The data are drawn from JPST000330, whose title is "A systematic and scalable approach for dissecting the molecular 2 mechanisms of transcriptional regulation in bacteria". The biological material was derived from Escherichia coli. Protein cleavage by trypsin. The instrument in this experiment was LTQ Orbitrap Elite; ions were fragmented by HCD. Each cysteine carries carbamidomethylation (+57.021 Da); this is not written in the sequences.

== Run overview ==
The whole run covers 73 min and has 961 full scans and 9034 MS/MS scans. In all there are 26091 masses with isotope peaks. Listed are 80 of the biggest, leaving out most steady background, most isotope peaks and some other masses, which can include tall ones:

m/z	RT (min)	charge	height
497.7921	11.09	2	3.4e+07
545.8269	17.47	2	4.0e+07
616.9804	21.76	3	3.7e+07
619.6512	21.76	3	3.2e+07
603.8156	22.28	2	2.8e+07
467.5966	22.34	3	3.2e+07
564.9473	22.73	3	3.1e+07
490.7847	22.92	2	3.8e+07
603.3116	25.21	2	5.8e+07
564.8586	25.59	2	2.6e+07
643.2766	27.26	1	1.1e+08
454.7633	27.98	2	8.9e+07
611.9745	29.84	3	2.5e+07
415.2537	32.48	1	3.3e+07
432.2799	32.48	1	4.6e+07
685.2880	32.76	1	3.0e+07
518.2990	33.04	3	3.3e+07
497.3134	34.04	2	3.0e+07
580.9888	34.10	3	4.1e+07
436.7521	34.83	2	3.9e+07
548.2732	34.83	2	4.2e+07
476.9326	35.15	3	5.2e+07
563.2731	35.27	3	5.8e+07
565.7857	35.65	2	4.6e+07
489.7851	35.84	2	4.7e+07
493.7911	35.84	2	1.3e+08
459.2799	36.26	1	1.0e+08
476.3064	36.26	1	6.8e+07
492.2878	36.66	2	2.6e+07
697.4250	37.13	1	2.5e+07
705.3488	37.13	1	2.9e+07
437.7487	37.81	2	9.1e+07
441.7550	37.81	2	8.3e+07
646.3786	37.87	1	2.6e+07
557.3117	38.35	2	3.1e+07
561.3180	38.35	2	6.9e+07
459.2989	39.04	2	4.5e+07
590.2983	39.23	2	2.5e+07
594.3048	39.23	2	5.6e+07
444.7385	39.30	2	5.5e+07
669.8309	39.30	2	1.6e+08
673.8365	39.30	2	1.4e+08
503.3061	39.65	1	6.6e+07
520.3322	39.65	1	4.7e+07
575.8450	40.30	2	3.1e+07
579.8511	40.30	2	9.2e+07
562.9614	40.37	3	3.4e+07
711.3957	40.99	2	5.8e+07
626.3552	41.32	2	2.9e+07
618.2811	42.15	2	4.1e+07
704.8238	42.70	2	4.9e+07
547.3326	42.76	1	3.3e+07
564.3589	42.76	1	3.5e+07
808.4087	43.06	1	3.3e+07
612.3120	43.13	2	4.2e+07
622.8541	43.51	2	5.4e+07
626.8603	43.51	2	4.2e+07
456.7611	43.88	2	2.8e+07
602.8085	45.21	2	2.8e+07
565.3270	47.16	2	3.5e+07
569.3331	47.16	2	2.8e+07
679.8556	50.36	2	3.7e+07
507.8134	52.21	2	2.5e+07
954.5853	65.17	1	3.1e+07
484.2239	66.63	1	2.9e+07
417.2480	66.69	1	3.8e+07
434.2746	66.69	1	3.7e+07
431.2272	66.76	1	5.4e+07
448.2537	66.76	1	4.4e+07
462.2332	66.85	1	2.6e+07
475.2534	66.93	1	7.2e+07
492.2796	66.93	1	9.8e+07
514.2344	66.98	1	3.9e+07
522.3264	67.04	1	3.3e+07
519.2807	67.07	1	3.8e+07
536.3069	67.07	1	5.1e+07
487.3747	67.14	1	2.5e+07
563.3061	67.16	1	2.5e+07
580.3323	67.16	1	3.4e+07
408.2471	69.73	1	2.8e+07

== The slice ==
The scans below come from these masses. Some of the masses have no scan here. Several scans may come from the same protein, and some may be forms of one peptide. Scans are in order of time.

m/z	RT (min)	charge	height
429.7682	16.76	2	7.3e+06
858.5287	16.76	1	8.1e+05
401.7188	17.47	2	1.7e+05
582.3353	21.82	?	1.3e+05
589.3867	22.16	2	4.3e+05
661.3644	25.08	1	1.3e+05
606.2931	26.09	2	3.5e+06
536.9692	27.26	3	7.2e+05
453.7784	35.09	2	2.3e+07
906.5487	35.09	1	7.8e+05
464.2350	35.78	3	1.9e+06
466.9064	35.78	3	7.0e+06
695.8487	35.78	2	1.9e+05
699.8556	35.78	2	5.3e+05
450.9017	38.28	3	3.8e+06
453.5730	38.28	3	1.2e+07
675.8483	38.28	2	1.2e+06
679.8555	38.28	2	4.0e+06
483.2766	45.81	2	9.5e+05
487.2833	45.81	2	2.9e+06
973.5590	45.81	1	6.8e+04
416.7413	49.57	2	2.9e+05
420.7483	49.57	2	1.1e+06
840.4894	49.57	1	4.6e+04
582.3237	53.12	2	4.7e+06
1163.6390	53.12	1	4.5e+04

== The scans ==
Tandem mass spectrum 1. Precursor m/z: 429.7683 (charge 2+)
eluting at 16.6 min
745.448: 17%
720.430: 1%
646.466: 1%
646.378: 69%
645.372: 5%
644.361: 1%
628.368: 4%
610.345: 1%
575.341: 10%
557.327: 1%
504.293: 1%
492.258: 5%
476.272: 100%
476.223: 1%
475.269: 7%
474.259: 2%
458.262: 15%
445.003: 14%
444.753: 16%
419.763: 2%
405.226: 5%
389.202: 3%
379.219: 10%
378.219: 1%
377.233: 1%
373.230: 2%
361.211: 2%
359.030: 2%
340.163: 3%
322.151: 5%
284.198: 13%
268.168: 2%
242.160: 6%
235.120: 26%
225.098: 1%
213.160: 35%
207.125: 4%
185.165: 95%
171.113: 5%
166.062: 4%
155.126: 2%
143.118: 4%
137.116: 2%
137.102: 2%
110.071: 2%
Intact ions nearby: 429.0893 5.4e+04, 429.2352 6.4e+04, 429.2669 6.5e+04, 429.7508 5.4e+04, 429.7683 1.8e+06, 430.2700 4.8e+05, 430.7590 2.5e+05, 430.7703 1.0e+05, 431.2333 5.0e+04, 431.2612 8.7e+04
Peak assignments: 155.126 [y1 +K[Label:13C(6)15N(2)]], 242.160 [y2 +S], 379.219 [y3 +H], 476.272 [y4 +P], 575.341 [y5 +V], 646.378 [y6 +A], 745.448 [y7 +V], 373.230 [y7++], 213.160 [b2 +LV], 284.198 [b3 +A], 137.116 [y1-H2O], 361.211 [y3-H2O], 458.262 [y4-H2O], 557.327 [y5-H2O], 628.368 [y6-H2O], 185.165 [a2], 143.118 [internal-VA-CO], 171.113 [internal-VA], 207.125 [internal-PH-CO], 225.098 [internal-HS], 235.120 [internal-PH], 268.168 [internal-AVP], 322.151 [internal-PHS], 405.226 [internal-AVPH], 110.071 [immonium H]
Best match: LVAVPHSK[Label:13C(6)15N(2)]
Estimated probability: 99%
Source protein: Inorganic pyrophosphatase (ppa, P0A7B0)

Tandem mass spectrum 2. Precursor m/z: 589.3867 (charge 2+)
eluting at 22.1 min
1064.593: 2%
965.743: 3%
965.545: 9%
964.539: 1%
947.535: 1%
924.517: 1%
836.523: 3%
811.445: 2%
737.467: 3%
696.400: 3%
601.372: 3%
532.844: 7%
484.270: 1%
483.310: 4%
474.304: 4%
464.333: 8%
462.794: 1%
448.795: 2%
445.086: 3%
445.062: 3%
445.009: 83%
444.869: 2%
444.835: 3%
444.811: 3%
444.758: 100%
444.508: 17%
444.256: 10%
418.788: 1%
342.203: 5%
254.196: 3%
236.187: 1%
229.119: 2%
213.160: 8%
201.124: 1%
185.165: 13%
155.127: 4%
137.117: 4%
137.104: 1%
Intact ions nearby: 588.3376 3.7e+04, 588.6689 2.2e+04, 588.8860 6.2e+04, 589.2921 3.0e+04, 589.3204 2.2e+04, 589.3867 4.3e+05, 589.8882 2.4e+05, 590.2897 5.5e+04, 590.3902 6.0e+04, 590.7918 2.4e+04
Peak assignments: 155.127 [y1 +K[Label:13C(6)15N(2)]], 254.196 [y2 +V], 464.333 [y4 +PL], 418.788 [y7++ +VK[Label:13C(6)15N(2)]H], 483.310 [y8++ +E], 532.844 [y9++ +V], 213.160 [b2 +IV], 342.203 [b3 +E], 462.794 [b8++], 137.117 [y1-H2O], 236.187 [y2-H2O], 474.304 [y8-H2O++], 185.165 [a2]
Best match: IVEVK[Label:13C(6)15N(2)]HPLVK[Label:13C(6)15N(2)]
Estimated probability: 99%
Source protein: Uracil phosphoribosyltransferase (upp, P0A8F2)

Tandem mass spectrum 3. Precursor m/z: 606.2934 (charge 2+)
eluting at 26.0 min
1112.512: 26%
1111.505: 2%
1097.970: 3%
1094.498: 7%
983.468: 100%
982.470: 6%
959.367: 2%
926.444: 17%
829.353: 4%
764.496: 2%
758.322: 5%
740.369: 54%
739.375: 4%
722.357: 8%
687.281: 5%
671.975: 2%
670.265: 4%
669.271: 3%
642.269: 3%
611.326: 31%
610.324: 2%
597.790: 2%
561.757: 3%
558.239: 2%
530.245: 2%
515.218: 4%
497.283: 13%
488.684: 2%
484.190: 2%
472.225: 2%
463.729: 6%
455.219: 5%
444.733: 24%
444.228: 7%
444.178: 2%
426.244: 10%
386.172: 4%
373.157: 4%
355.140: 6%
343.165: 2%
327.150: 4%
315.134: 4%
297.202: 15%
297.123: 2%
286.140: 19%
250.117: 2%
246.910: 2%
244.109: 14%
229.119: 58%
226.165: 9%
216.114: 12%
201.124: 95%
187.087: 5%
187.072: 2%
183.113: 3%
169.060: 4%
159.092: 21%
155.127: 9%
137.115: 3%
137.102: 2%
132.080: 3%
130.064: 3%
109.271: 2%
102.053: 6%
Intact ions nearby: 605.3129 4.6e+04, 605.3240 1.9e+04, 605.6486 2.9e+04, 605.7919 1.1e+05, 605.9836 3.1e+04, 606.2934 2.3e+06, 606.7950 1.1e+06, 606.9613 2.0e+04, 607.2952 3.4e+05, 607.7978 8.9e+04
Peak assignments: 155.127 [y1 +K[Label:13C(6)15N(2)]], 226.165 [y2 +A], 297.202 [y3 +A], 426.244 [y4 +E], 497.283 [y5 +A], 611.326 [y6 +N], 740.369 [y7 +E], 926.444 [y8 +W], 463.729 [y8++], 983.468 [y9 +G], 1112.512 [y10 +E], 229.119 [b2 +VE], 286.140 [b3 +G], 472.225 [b4 +W], 137.115 [y1-H2O], 722.357 [y7-H2O], 455.219 [y8-NH3++], 1094.498 [y10-H2O], 201.124 [a2], 444.228 [a4], 169.060 [internal-EG-H2O], 187.072 [internal-EG], 216.114 [internal-GW-CO], 244.109 [internal-GW], 297.123 [internal-ENA-H2O], 315.134 [internal-ENA], 343.165 [internal-AEAA], 355.140 [internal-EGW-H2O], 373.157 [internal-EGW], 386.172 [internal-NAEA], 444.178 [internal-ENAE], 102.053 [immonium E], 159.092 [immonium W]
Best match: VEGWENAEAAK[Label:13C(6)15N(2)]
Estimated probability: 99%
Source protein: Inorganic pyrophosphatase (ppa, P0A7B0)

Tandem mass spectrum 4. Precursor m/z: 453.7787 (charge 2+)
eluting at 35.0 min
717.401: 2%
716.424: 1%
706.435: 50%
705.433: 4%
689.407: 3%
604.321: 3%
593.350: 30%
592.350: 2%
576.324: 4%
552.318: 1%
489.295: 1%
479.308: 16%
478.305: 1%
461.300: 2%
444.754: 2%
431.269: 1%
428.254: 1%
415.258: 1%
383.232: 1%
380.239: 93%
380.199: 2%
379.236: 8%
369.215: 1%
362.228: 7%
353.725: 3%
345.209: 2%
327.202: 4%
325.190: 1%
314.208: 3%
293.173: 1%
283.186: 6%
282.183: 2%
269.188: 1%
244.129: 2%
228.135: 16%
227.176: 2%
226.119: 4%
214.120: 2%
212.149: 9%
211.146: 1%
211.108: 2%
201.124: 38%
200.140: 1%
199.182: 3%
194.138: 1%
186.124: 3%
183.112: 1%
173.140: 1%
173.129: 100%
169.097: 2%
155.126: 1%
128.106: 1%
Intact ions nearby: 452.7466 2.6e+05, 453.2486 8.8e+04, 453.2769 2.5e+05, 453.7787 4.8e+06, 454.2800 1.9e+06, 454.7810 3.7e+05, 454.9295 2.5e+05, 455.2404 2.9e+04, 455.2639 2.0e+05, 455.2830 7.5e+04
Peak assignments: 155.126 [y1 +K[Label:13C(6)15N(2)]], 212.149 [y2 +G], 283.186 [y3 +A], 380.239 [y4 +P], 479.308 [y5 +V], 593.350 [y6 +N], 706.435 [y7 +L], 353.725 [y7++], 201.124 [b2 +SL], 314.208 [b3 +L], 428.254 [b4 +N], 194.138 [y2-H2O], 362.228 [y4-H2O], 576.324 [y6-NH3], 689.407 [y7-NH3], 345.209 [y7-NH3++], 183.112 [b2-H2O], 173.129 [a2], 169.097 [internal-PA], 186.124 [internal-NV-CO], 199.182 [internal-LL-CO], 200.140 [internal-LN-CO], 214.120 [internal-NV], 226.119 [internal-PAG], 227.176 [internal-LL], 228.135 [internal-LN], 325.190 [internal-VPAG], 327.202 [internal-LNV]
Best match: SLLNVPAGK[Label:13C(6)15N(2)]
Estimated probability: 99%
Source protein: Inorganic pyrophosphatase (ppa, P0A7B0)

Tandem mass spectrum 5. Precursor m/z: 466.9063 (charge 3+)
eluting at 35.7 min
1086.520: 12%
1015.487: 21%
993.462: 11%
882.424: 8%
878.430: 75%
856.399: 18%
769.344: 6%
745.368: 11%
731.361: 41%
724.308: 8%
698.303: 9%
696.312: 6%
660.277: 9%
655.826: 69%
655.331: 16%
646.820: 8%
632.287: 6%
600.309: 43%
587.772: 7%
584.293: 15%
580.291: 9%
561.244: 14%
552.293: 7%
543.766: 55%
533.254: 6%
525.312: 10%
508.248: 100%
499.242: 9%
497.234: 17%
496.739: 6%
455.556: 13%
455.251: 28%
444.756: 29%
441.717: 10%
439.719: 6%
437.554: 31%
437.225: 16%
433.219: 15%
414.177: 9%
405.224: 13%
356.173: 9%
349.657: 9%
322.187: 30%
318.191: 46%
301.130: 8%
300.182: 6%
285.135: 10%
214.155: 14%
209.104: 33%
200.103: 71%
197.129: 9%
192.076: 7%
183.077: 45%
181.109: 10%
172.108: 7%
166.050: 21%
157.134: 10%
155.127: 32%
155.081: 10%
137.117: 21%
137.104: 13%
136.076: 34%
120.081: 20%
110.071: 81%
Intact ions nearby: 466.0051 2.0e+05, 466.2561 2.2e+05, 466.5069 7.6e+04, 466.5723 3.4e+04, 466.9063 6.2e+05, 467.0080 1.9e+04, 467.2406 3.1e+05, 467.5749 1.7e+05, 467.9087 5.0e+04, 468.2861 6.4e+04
Peak assignments: 155.127 [y1 +K[Label:13C(6)15N(2)]], 318.191 [y2 +Y], 455.251 [y3 +H], 584.293 [y4 +E], 731.361 [y5 +F], 878.430 [y6 +F], 439.719 [y6++], 1015.487 [y7 +H], 508.248 [y7++], 1086.520 [y8 +A], 543.766 [y8++], 600.309 [y9++ +I], 200.103 [b2 +AQ], 137.117 [y1-H2O], 300.182 [y2-H2O], 499.242 [y7-H2O++], 655.331 [y10-H2O++], 655.826 [y10-NH3++], 183.077 [b2-NH3], 172.108 [a2], 181.109 [internal-AH-CO], 209.104 [internal-AH], 285.135 [internal-HF], 301.130 [internal-HY], 322.187 [internal-IAH], 356.173 [internal-AHF], 414.177 [internal-FEH], 561.244 [internal-HFFE], 110.071 [immonium H], 120.081 [immonium F], 136.076 [immonium Y]
Best match: AQIAHFFEHYK[Label:13C(6)15N(2)]
Estimated probability: 99%
Source protein: Inorganic pyrophosphatase (ppa, P0A7B0)

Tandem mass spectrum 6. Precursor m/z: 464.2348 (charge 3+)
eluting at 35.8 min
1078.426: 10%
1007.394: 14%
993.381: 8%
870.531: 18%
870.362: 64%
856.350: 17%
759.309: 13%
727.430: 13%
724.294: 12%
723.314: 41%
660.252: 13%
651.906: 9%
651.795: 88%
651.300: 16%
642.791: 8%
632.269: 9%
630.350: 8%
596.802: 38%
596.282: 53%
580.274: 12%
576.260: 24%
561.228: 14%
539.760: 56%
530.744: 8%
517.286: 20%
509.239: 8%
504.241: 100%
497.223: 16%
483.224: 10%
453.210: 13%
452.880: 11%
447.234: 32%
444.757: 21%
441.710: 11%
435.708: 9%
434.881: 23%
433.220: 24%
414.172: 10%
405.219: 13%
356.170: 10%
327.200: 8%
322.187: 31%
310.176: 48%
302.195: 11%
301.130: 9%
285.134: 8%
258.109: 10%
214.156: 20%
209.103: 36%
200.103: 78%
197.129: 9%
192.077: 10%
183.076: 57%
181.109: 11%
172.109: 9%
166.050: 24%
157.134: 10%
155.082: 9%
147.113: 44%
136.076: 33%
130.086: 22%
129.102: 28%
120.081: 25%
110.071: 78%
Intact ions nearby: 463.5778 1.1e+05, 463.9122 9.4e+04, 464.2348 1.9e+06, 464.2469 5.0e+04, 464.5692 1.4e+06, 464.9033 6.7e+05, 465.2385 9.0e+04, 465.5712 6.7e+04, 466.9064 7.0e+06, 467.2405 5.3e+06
Against scan 5, the neutral mass is about 8.01 Da lighter. Recurring here: that scan's b2. Moved by the same mass, divided by the ion's charge: scan 5's y1 to 147.113, y2 to 310.176, y3 to 447.234, y6++ to 435.708, y7++ to 504.241.
Peak assignments: 147.113 [y1 +K], 310.176 [y2 +Y], 447.234 [y3 +H], 435.708 [y6++ +FFE], 504.241 [y7++ +H], 539.760 [y8++ +A], 200.103 [b2 +AQ], 129.102 [y1-H2O], 130.086 [y1-NH3], 530.744 [y8-H2O++], 183.076 [b2-NH3], 172.109 [a2], 181.109 [internal-AH-CO], 209.103 [internal-AH], 285.134 [internal-HF], 301.130 [internal-HY], 322.187 [internal-IAH], 356.170 [internal-AHF], 414.172 [internal-FEH], 110.071 [immonium H], 120.081 [immonium F], 136.076 [immonium Y]
Best match: AQIAHFFEHYK
Estimated probability: 99%
Source protein: Inorganic pyrophosphatase (ppa, P0A7B0)

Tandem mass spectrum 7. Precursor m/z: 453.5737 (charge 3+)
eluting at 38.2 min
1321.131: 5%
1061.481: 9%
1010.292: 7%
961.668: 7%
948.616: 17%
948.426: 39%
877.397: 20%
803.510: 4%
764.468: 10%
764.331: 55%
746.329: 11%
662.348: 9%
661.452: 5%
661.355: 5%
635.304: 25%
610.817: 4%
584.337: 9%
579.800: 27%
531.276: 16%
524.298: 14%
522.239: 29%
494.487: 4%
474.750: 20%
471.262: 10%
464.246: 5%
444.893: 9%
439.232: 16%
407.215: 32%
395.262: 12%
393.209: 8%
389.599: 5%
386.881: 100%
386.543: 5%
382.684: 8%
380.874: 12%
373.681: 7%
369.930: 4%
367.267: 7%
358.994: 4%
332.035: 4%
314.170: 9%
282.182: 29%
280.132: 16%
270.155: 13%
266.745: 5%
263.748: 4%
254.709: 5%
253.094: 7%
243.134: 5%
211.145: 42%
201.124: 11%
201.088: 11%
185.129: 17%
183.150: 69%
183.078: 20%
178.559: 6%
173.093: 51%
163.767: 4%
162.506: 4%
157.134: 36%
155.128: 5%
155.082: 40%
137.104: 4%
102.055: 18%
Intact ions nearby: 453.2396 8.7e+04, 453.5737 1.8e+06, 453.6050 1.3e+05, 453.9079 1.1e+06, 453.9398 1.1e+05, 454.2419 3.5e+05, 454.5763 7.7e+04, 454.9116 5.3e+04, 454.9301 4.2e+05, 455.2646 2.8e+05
Peak assignments: 155.128 [y1 +K[Label:13C(6)15N(2)]], 270.155 [y2 +D], 407.215 [y3 +H], 522.239 [y4 +D], 382.684 [y6++ +EL], 439.232 [y7++ +I], 474.750 [y8++ +A], 531.276 [y9++ +L], 386.881 [y10+++ +P], 201.088 [b2 +EA], 373.681 [y6-H2O++], 183.078 [b2-H2O], 280.132 [b3-H2O], 393.209 [b4-H2O], 464.246 [b5-H2O], 102.055 [a1], 173.093 [a2], 282.182 [internal-APL], 314.170 [internal-AIE], 395.262 [internal-PLAI]
Best match: EAPLAIELDHDK[Label:13C(6)15N(2)]
Estimated probability: 99%
Source protein: Large ribosomal subunit protein bL25 (rplY, Q8XE69)

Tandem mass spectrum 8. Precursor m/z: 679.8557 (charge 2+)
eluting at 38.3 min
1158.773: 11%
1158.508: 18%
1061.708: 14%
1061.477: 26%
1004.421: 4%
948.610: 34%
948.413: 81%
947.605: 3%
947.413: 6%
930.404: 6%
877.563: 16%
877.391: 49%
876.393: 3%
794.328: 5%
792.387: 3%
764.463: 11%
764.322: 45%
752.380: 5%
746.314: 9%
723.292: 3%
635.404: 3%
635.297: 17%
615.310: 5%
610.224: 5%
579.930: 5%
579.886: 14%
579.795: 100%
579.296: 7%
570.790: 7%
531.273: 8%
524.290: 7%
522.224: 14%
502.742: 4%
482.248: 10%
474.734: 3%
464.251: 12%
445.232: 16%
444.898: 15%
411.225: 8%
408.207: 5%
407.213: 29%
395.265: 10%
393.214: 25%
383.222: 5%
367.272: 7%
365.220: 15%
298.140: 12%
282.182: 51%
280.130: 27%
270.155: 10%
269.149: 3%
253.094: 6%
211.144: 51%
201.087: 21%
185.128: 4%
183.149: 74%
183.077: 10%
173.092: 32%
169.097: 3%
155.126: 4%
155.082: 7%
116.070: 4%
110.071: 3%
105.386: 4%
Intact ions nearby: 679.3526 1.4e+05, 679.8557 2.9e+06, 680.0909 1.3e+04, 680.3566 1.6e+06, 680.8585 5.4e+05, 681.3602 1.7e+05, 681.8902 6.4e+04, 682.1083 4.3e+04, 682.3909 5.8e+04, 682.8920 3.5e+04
Same neutral mass as scan 7, at another charge and at about the same time. Recurring here: that scan's b2, y1, y2, y3 and y9++.
Peak assignments: 155.126 [y1 +K[Label:13C(6)15N(2)]], 270.155 [y2 +D], 407.213 [y3 +H], 522.224 [y4 +D], 474.734 [y8++], 531.273 [y9++ +L], 579.795 [y10++ +P], 201.087 [b2 +EA], 298.140 [b3 +P], 411.225 [b4 +L], 482.248 [b5 +A], 570.790 [y10-H2O++], 183.077 [b2-H2O], 280.130 [b3-H2O], 393.214 [b4-H2O], 464.251 [b5-H2O], 173.092 [a2], 383.222 [a4], 282.182 [internal-APL], 395.265 [internal-PLAI], 110.071 [immonium H]
Best match: EAPLAIELDHDK[Label:13C(6)15N(2)]
Estimated probability: 99%
Source protein: Large ribosomal subunit protein bL25 (rplY, Q8XE69)

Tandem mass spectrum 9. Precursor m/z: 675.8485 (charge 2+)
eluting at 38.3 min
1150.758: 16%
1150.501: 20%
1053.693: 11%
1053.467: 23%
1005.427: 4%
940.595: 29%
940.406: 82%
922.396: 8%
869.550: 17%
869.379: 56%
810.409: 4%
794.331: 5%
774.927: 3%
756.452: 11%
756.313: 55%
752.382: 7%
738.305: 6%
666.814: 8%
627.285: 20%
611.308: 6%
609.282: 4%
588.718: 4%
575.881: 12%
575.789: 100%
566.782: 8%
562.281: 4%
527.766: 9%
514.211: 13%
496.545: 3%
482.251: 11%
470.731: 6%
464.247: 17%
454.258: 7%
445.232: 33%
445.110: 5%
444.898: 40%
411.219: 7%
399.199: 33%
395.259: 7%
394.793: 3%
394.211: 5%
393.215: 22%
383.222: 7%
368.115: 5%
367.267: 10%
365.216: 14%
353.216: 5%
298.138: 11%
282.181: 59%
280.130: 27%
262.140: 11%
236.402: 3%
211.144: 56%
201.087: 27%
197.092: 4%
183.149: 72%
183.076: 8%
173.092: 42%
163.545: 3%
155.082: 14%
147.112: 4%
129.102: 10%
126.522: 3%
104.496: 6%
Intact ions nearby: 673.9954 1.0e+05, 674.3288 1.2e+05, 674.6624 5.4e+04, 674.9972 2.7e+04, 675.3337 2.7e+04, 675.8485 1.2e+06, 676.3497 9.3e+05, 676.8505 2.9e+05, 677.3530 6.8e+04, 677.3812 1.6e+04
Relative to scan 8, this peptide measures about 8.01 Da lighter. Shared peaks include that scan's b2, b3, b4 and b5. Moved by the same mass, divided by the ion's charge: that scan's y1 to 147.112, y2 to 262.140, y3 to 399.199, y4 to 514.211, y8++ to 470.731.
Peak assignments: 147.112 [y1 +K], 262.140 [y2 +D], 399.199 [y3 +H], 514.211 [y4 +D], 627.285 [y5 +L], 756.313 [y6 +E], 470.731 [y8++ +AI], 575.789 [y10++ +PL], 611.308 [y11++ +A], 201.087 [b2 +EA], 298.138 [b3 +P], 411.219 [b4 +L], 482.251 [b5 +A], 129.102 [y1-H2O], 609.282 [y5-H2O], 738.305 [y6-H2O], 566.782 [y10-H2O++], 183.076 [b2-H2O], 280.130 [b3-H2O], 393.215 [b4-H2O], 464.247 [b5-H2O], 173.092 [a2], 383.222 [a4], 454.258 [a5], 666.814 [precursor-H2O++], 282.181 [internal-APL], 353.216 [internal-APLA], 368.115 [internal-DHD], 395.259 [internal-PLAI], 394.211 [b4-H2O isotope]
Best match: EAPLAIELDHDK
Estimated probability: 99%
Source protein: Large ribosomal subunit protein bL25 (rplY, Q8XE69)

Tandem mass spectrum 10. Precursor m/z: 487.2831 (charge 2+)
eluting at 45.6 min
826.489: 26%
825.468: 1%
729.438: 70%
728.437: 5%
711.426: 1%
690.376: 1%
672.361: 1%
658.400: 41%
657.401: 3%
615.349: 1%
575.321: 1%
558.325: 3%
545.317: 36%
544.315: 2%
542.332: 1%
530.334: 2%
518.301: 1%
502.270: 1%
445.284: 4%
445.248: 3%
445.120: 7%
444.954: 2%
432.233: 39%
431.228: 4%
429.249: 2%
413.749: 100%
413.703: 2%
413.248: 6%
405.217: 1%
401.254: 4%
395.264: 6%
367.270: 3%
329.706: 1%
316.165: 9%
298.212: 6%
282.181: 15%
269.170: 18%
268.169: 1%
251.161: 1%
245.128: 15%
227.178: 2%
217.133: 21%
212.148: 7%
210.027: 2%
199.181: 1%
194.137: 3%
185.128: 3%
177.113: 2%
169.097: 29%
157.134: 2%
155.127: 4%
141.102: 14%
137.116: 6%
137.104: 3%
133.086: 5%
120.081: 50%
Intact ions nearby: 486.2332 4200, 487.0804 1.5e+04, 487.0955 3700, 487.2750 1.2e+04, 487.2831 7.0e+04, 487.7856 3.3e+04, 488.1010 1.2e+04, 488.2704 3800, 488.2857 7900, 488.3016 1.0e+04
Peak assignments: 155.127 [y1 +K[Label:13C(6)15N(2)]], 212.148 [y2 +G], 269.170 [y3 +G], 432.233 [y4 +Y], 545.317 [y5 +I], 658.400 [y6 +I], 329.706 [y6++], 729.438 [y7 +A], 826.489 [y8 +P], 413.749 [y8++], 245.128 [b2 +FP], 316.165 [b3 +A], 429.249 [b4 +I], 542.332 [b5 +I], 137.116 [y1-H2O], 194.137 [y2-H2O], 251.161 [y3-H2O], 217.133 [a2], 401.254 [a4], 141.102 [internal-PA-CO], 157.134 [internal-AI-CO], 169.097 [internal-PA], 185.128 [internal-AI], 199.181 [internal-II-CO], 227.178 [internal-II], 282.181 [internal-PAI], 298.212 [internal-AII], 395.264 [internal-PAII], 558.325 [internal-PAIIY], 615.349 [internal-PAIIYG], 120.081 [immonium F]
Best match: FPAIIYGGK[Label:13C(6)15N(2)]
Estimated probability: 99%
Source protein: Large ribosomal subunit protein bL25 (rplY, Q8XE69)

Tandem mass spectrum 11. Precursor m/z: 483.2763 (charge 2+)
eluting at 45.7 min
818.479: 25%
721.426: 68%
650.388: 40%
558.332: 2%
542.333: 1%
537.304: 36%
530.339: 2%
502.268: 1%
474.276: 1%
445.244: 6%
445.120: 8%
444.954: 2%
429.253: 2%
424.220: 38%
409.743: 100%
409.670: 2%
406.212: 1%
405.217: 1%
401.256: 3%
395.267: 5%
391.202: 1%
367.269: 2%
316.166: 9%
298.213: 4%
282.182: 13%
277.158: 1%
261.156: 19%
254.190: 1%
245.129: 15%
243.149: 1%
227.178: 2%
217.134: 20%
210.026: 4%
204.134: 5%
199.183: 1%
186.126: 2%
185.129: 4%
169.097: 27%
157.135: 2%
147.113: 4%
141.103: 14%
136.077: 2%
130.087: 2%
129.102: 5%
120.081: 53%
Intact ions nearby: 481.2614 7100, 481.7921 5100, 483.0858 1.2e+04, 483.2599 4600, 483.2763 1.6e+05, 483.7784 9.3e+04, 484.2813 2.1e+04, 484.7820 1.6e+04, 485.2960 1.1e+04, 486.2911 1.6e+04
Compared with scan 10, the neutral mass is about 8.01 Da lighter. Recurring here: that scan's b2, b3, b4 and b5. Moved by the same mass: that scan's y1 to 147.113, y2 to 204.134, y3 to 261.156, y4 to 424.220, y5 to 537.304.
Peak assignments: 147.113 [y1 +K], 204.134 [y2 +G], 261.156 [y3 +G], 424.220 [y4 +Y], 537.304 [y5 +I], 650.388 [y6 +I], 721.426 [y7 +A], 818.479 [y8 +P], 409.743 [y8++], 245.129 [b2 +FP], 316.166 [b3 +A], 429.253 [b4 +I], 542.333 [b5 +I], 129.102 [y1-H2O], 130.087 [y1-NH3], 186.126 [y2-H2O], 243.149 [y3-H2O], 406.212 [y4-H2O], 217.134 [a2], 401.256 [a4], 474.276 [precursor-H2O++], 141.103 [internal-PA-CO], 157.135 [internal-AI-CO], 169.097 [internal-PA], 185.129 [internal-AI], 199.183 [internal-II-CO], 227.178 [internal-II], 277.158 [internal-IY], 282.182 [internal-PAI], 298.213 [internal-AII], 391.202 [internal-IYGG], 395.267 [internal-PAII], 558.332 [internal-PAIIY], 120.081 [immonium F], 136.077 [immonium Y]
Best match: FPAIIYGGK
Estimated probability: 99%
Source protein: Large ribosomal subunit protein bL25 (rplY, Q8XE69)

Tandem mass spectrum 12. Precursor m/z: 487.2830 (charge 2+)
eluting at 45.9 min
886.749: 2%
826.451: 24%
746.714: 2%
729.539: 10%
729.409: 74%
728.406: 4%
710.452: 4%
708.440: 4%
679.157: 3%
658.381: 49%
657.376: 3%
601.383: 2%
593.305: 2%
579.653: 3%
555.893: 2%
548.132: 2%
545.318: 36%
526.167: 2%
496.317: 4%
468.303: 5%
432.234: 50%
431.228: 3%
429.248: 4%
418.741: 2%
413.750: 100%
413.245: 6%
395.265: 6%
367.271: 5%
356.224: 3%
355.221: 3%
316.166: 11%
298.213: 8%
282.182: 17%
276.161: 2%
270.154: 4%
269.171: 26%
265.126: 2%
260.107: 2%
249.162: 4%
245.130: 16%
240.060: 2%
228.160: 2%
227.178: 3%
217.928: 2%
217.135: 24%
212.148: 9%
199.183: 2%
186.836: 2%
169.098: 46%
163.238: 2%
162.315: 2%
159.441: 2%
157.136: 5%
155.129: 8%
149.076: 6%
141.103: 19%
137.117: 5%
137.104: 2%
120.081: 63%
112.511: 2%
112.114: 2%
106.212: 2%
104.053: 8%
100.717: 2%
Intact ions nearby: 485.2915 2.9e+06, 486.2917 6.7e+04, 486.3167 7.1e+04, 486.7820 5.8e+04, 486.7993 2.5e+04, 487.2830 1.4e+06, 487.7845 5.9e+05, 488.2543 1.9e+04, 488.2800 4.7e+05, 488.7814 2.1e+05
The same precursor as scan 10 and at about the same time. Recurring here: that scan's b3, b4, y1, y2, y3, y4, y5 and y8++.
Peak assignments: 155.129 [y1 +K[Label:13C(6)15N(2)]], 212.148 [y2 +G], 269.171 [y3 +G], 432.234 [y4 +Y], 545.318 [y5 +I], 413.750 [y8++ +PAI], 245.130 [b2 +FP], 316.166 [b3 +A], 429.248 [b4 +I], 137.117 [y1-H2O], 217.135 [a2], 141.103 [internal-PA-CO], 169.098 [internal-PA], 199.183 [internal-II-CO], 227.178 [internal-II], 282.182 [internal-PAI], 298.213 [internal-AII], 395.265 [internal-PAII], 120.081 [immonium F]
Best match: FPAIIYGGK[Label:13C(6)15N(2)]
Estimated probability: 99%
Source protein: Large ribosomal subunit protein bL25 (rplY, Q8XE69)

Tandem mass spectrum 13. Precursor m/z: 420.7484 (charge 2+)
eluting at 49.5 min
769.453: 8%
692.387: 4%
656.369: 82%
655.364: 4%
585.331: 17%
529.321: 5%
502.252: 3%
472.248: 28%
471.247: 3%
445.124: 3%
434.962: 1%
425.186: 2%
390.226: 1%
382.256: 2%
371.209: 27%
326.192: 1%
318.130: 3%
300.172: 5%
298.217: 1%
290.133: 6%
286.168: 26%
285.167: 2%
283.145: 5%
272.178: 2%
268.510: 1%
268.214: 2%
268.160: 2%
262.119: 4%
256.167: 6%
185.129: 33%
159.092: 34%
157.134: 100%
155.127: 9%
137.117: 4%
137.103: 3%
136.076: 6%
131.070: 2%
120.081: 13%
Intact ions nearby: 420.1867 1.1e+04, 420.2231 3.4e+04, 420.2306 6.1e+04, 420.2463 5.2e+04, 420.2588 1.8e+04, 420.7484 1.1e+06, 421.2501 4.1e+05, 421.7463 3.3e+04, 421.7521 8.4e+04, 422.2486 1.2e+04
Peak assignments: 155.127 [y1 +K[Label:13C(6)15N(2)]], 286.168 [y2 +M], 472.248 [y3 +W], 585.331 [y4 +L], 656.369 [y5 +A], 769.453 [y6 +L], 185.129 [b2 +AL], 256.167 [b3 +A], 137.117 [y1-H2O], 268.160 [y2-H2O], 157.134 [a2], 272.178 [internal-LW-CO], 290.133 [internal-WM-CO], 298.217 [internal-LAL], 300.172 [internal-LW], 318.130 [internal-WM], 371.209 [internal-ALW], 502.252 [internal-ALWM], 159.092 [immonium W]
Best match: ALALWMK[Label:13C(6)15N(2)]
Estimated probability: 99%
Source protein: Uncharacterized Nudix hydrolase YfcD (yfcD, P65558)

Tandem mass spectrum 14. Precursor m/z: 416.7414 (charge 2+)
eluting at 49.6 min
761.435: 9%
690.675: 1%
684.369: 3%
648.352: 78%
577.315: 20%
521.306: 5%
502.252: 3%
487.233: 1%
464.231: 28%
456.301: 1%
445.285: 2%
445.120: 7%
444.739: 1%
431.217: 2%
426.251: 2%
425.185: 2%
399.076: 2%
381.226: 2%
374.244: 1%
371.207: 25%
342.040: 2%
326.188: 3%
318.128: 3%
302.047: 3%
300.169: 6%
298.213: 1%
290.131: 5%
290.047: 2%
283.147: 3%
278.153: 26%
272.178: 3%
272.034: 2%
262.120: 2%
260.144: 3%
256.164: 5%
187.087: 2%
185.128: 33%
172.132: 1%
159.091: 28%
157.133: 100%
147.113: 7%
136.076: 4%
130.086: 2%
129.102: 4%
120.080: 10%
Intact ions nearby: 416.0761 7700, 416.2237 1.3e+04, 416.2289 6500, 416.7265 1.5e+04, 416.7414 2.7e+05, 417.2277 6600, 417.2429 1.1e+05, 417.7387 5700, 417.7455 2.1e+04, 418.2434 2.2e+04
Relative to scan 13, this peptide measures about 8.01 Da lighter. Shared peaks include that scan's b2 and b3. Shifted by that mass: scan 13's y1 to 147.113, y2 to 278.153, y3 to 464.231, y4 to 577.315, y5 to 648.352.
Peak assignments: 147.113 [y1 +K], 278.153 [y2 +M], 464.231 [y3 +W], 577.315 [y4 +L], 648.352 [y5 +A], 761.435 [y6 +L], 381.226 [y6++], 185.128 [b2 +AL], 256.164 [b3 +A], 129.102 [y1-H2O], 130.086 [y1-NH3], 260.144 [y2-H2O], 157.133 [a2], 272.178 [internal-LW-CO], 290.131 [internal-WM-CO], 298.213 [internal-LAL], 300.169 [internal-LW], 318.128 [internal-WM], 371.207 [internal-ALW], 431.217 [internal-LWM], 502.252 [internal-ALWM], 159.091 [immonium W]
Best match: ALALWMK
Estimated probability: 99%
Source protein: Uncharacterized Nudix hydrolase YfcD (yfcD, P65558)

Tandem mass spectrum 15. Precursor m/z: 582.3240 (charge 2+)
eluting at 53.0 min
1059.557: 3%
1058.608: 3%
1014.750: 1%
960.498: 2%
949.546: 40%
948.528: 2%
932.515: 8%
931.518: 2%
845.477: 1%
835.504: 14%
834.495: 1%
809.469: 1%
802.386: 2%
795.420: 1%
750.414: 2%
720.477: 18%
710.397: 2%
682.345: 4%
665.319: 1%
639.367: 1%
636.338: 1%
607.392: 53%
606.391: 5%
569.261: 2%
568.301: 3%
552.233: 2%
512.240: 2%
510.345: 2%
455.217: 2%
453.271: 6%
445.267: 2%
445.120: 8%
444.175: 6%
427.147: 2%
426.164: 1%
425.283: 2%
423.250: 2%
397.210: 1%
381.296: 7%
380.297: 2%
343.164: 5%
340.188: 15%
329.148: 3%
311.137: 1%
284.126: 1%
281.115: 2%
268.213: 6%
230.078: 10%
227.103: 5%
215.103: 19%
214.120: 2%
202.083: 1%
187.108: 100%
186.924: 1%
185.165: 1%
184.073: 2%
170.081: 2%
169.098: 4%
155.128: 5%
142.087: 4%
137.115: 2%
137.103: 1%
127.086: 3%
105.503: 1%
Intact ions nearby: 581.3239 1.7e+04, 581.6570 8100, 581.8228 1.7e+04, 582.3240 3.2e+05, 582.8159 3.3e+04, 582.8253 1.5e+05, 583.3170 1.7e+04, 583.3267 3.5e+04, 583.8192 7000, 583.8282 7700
Peak assignments: 155.128 [y1 +K[Label:13C(6)15N(2)]], 268.213 [y2 +L], 381.296 [y3 +L], 510.345 [y4 +E], 607.392 [y5 +P], 720.477 [y6 +L], 835.504 [y7 +D], 949.546 [y8 +N], 215.103 [b2 +DV], 329.148 [b3 +N], 444.175 [b4 +D], 137.115 [y1-H2O], 932.515 [y8-NH3], 311.137 [b3-H2O], 426.164 [b4-H2O], 427.147 [b4-NH3], 187.108 [a2], 202.083 [internal-ND-CO], 214.120 [internal-VN], 227.103 [internal-PE], 230.078 [internal-ND], 340.188 [internal-LPE], 343.164 [internal-NDL], 453.271 [internal-LPEL], 455.217 [internal-DLPE]
Best match: DVNDLPELLK[Label:13C(6)15N(2)]
Estimated probability: 99%
Source protein: Inorganic pyrophosphatase (ppa, P0A7B0)

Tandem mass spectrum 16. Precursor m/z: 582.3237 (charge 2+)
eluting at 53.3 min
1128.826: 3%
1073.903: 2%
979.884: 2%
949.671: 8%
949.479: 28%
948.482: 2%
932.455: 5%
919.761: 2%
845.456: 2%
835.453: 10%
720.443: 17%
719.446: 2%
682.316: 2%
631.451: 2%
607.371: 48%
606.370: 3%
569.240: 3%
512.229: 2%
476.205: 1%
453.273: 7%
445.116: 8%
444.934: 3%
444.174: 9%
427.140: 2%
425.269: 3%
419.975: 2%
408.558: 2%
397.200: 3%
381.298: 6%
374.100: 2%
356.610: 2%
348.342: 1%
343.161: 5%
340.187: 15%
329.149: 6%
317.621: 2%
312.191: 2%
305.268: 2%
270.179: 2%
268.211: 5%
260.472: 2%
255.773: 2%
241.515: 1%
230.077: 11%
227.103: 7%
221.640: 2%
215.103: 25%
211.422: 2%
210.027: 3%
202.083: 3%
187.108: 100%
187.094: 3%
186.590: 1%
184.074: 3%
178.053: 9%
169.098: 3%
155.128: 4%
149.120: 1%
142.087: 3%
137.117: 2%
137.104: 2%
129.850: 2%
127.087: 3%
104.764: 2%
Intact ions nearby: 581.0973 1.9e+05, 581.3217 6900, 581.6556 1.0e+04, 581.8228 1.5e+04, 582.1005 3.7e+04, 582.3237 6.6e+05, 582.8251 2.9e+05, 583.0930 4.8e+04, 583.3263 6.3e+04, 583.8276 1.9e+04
Same precursor as scan 15 and at about the same time. Recurring here: that scan's b2, b3, b4, y1, y2 and y3.
Peak assignments: 155.128 [y1 +K[Label:13C(6)15N(2)]], 268.211 [y2 +L], 381.298 [y3 +L], 215.103 [b2 +DV], 329.149 [b3 +N], 444.174 [b4 +D], 137.117 [y1-H2O], 427.140 [b4-NH3], 187.108 [a2], 202.083 [internal-ND-CO], 227.103 [internal-PE], 230.077 [internal-ND], 340.187 [internal-LPE], 343.161 [internal-NDL], 453.273 [internal-LPEL]
Best match: DVNDLPELLK[Label:13C(6)15N(2)]
Estimated probability: 99%
Source protein: Inorganic pyrophosphatase (ppa, P0A7B0)

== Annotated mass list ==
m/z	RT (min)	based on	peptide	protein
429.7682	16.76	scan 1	LVAVPHSK[Label:13C(6)15N(2)]	ppa
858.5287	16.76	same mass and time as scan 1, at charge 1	LVAVPHSK[Label:13C(6)15N(2)]	ppa
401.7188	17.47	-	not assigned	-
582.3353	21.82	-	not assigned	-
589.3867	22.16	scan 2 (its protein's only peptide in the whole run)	IVEVK[Label:13C(6)15N(2)]HPLVK[Label:13C(6)15N(2)]	upp (rests on one peptide)
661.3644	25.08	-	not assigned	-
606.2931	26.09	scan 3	VEGWENAEAAK[Label:13C(6)15N(2)]	ppa
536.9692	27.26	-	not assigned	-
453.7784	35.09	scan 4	SLLNVPAGK[Label:13C(6)15N(2)]	ppa
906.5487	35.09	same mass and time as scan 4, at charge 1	SLLNVPAGK[Label:13C(6)15N(2)]	ppa
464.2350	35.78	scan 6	AQIAHFFEHYK	ppa
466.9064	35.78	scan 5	AQIAHFFEHYK[Label:13C(6)15N(2)]	ppa
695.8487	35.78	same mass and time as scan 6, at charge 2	AQIAHFFEHYK	ppa
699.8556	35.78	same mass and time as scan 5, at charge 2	AQIAHFFEHYK[Label:13C(6)15N(2)]	ppa
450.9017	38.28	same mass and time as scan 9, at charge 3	EAPLAIELDHDK	rplY
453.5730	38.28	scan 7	EAPLAIELDHDK[Label:13C(6)15N(2)]	rplY
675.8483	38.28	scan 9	EAPLAIELDHDK	rplY
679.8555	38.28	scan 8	EAPLAIELDHDK[Label:13C(6)15N(2)]	rplY
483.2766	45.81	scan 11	FPAIIYGGK	rplY
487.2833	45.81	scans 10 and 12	FPAIIYGGK[Label:13C(6)15N(2)]	rplY
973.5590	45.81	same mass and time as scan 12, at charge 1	FPAIIYGGK[Label:13C(6)15N(2)]	rplY
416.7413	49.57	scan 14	ALALWMK	yfcD
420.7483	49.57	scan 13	ALALWMK[Label:13C(6)15N(2)]	yfcD
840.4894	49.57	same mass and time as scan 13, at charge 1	ALALWMK[Label:13C(6)15N(2)]	yfcD
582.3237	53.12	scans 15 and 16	DVNDLPELLK[Label:13C(6)15N(2)]	ppa
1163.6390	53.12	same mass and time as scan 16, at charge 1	DVNDLPELLK[Label:13C(6)15N(2)]	ppa

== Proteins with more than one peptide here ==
- Scans 1, 3, 4, 5, 6, 15 and 16: 5 peptides of Inorganic pyrophosphatase (ppa, P0A7B0). These scans cover residues 2-10, 106-113, 123-143 and 153-163 of its 176 residues.
- Scans 7, 8, 9, 10, 11 and 12: 2 peptides of Large ribosomal subunit protein bL25 (rplY, Q8XE69). These scans cover residues 26-46 of its 94 residues.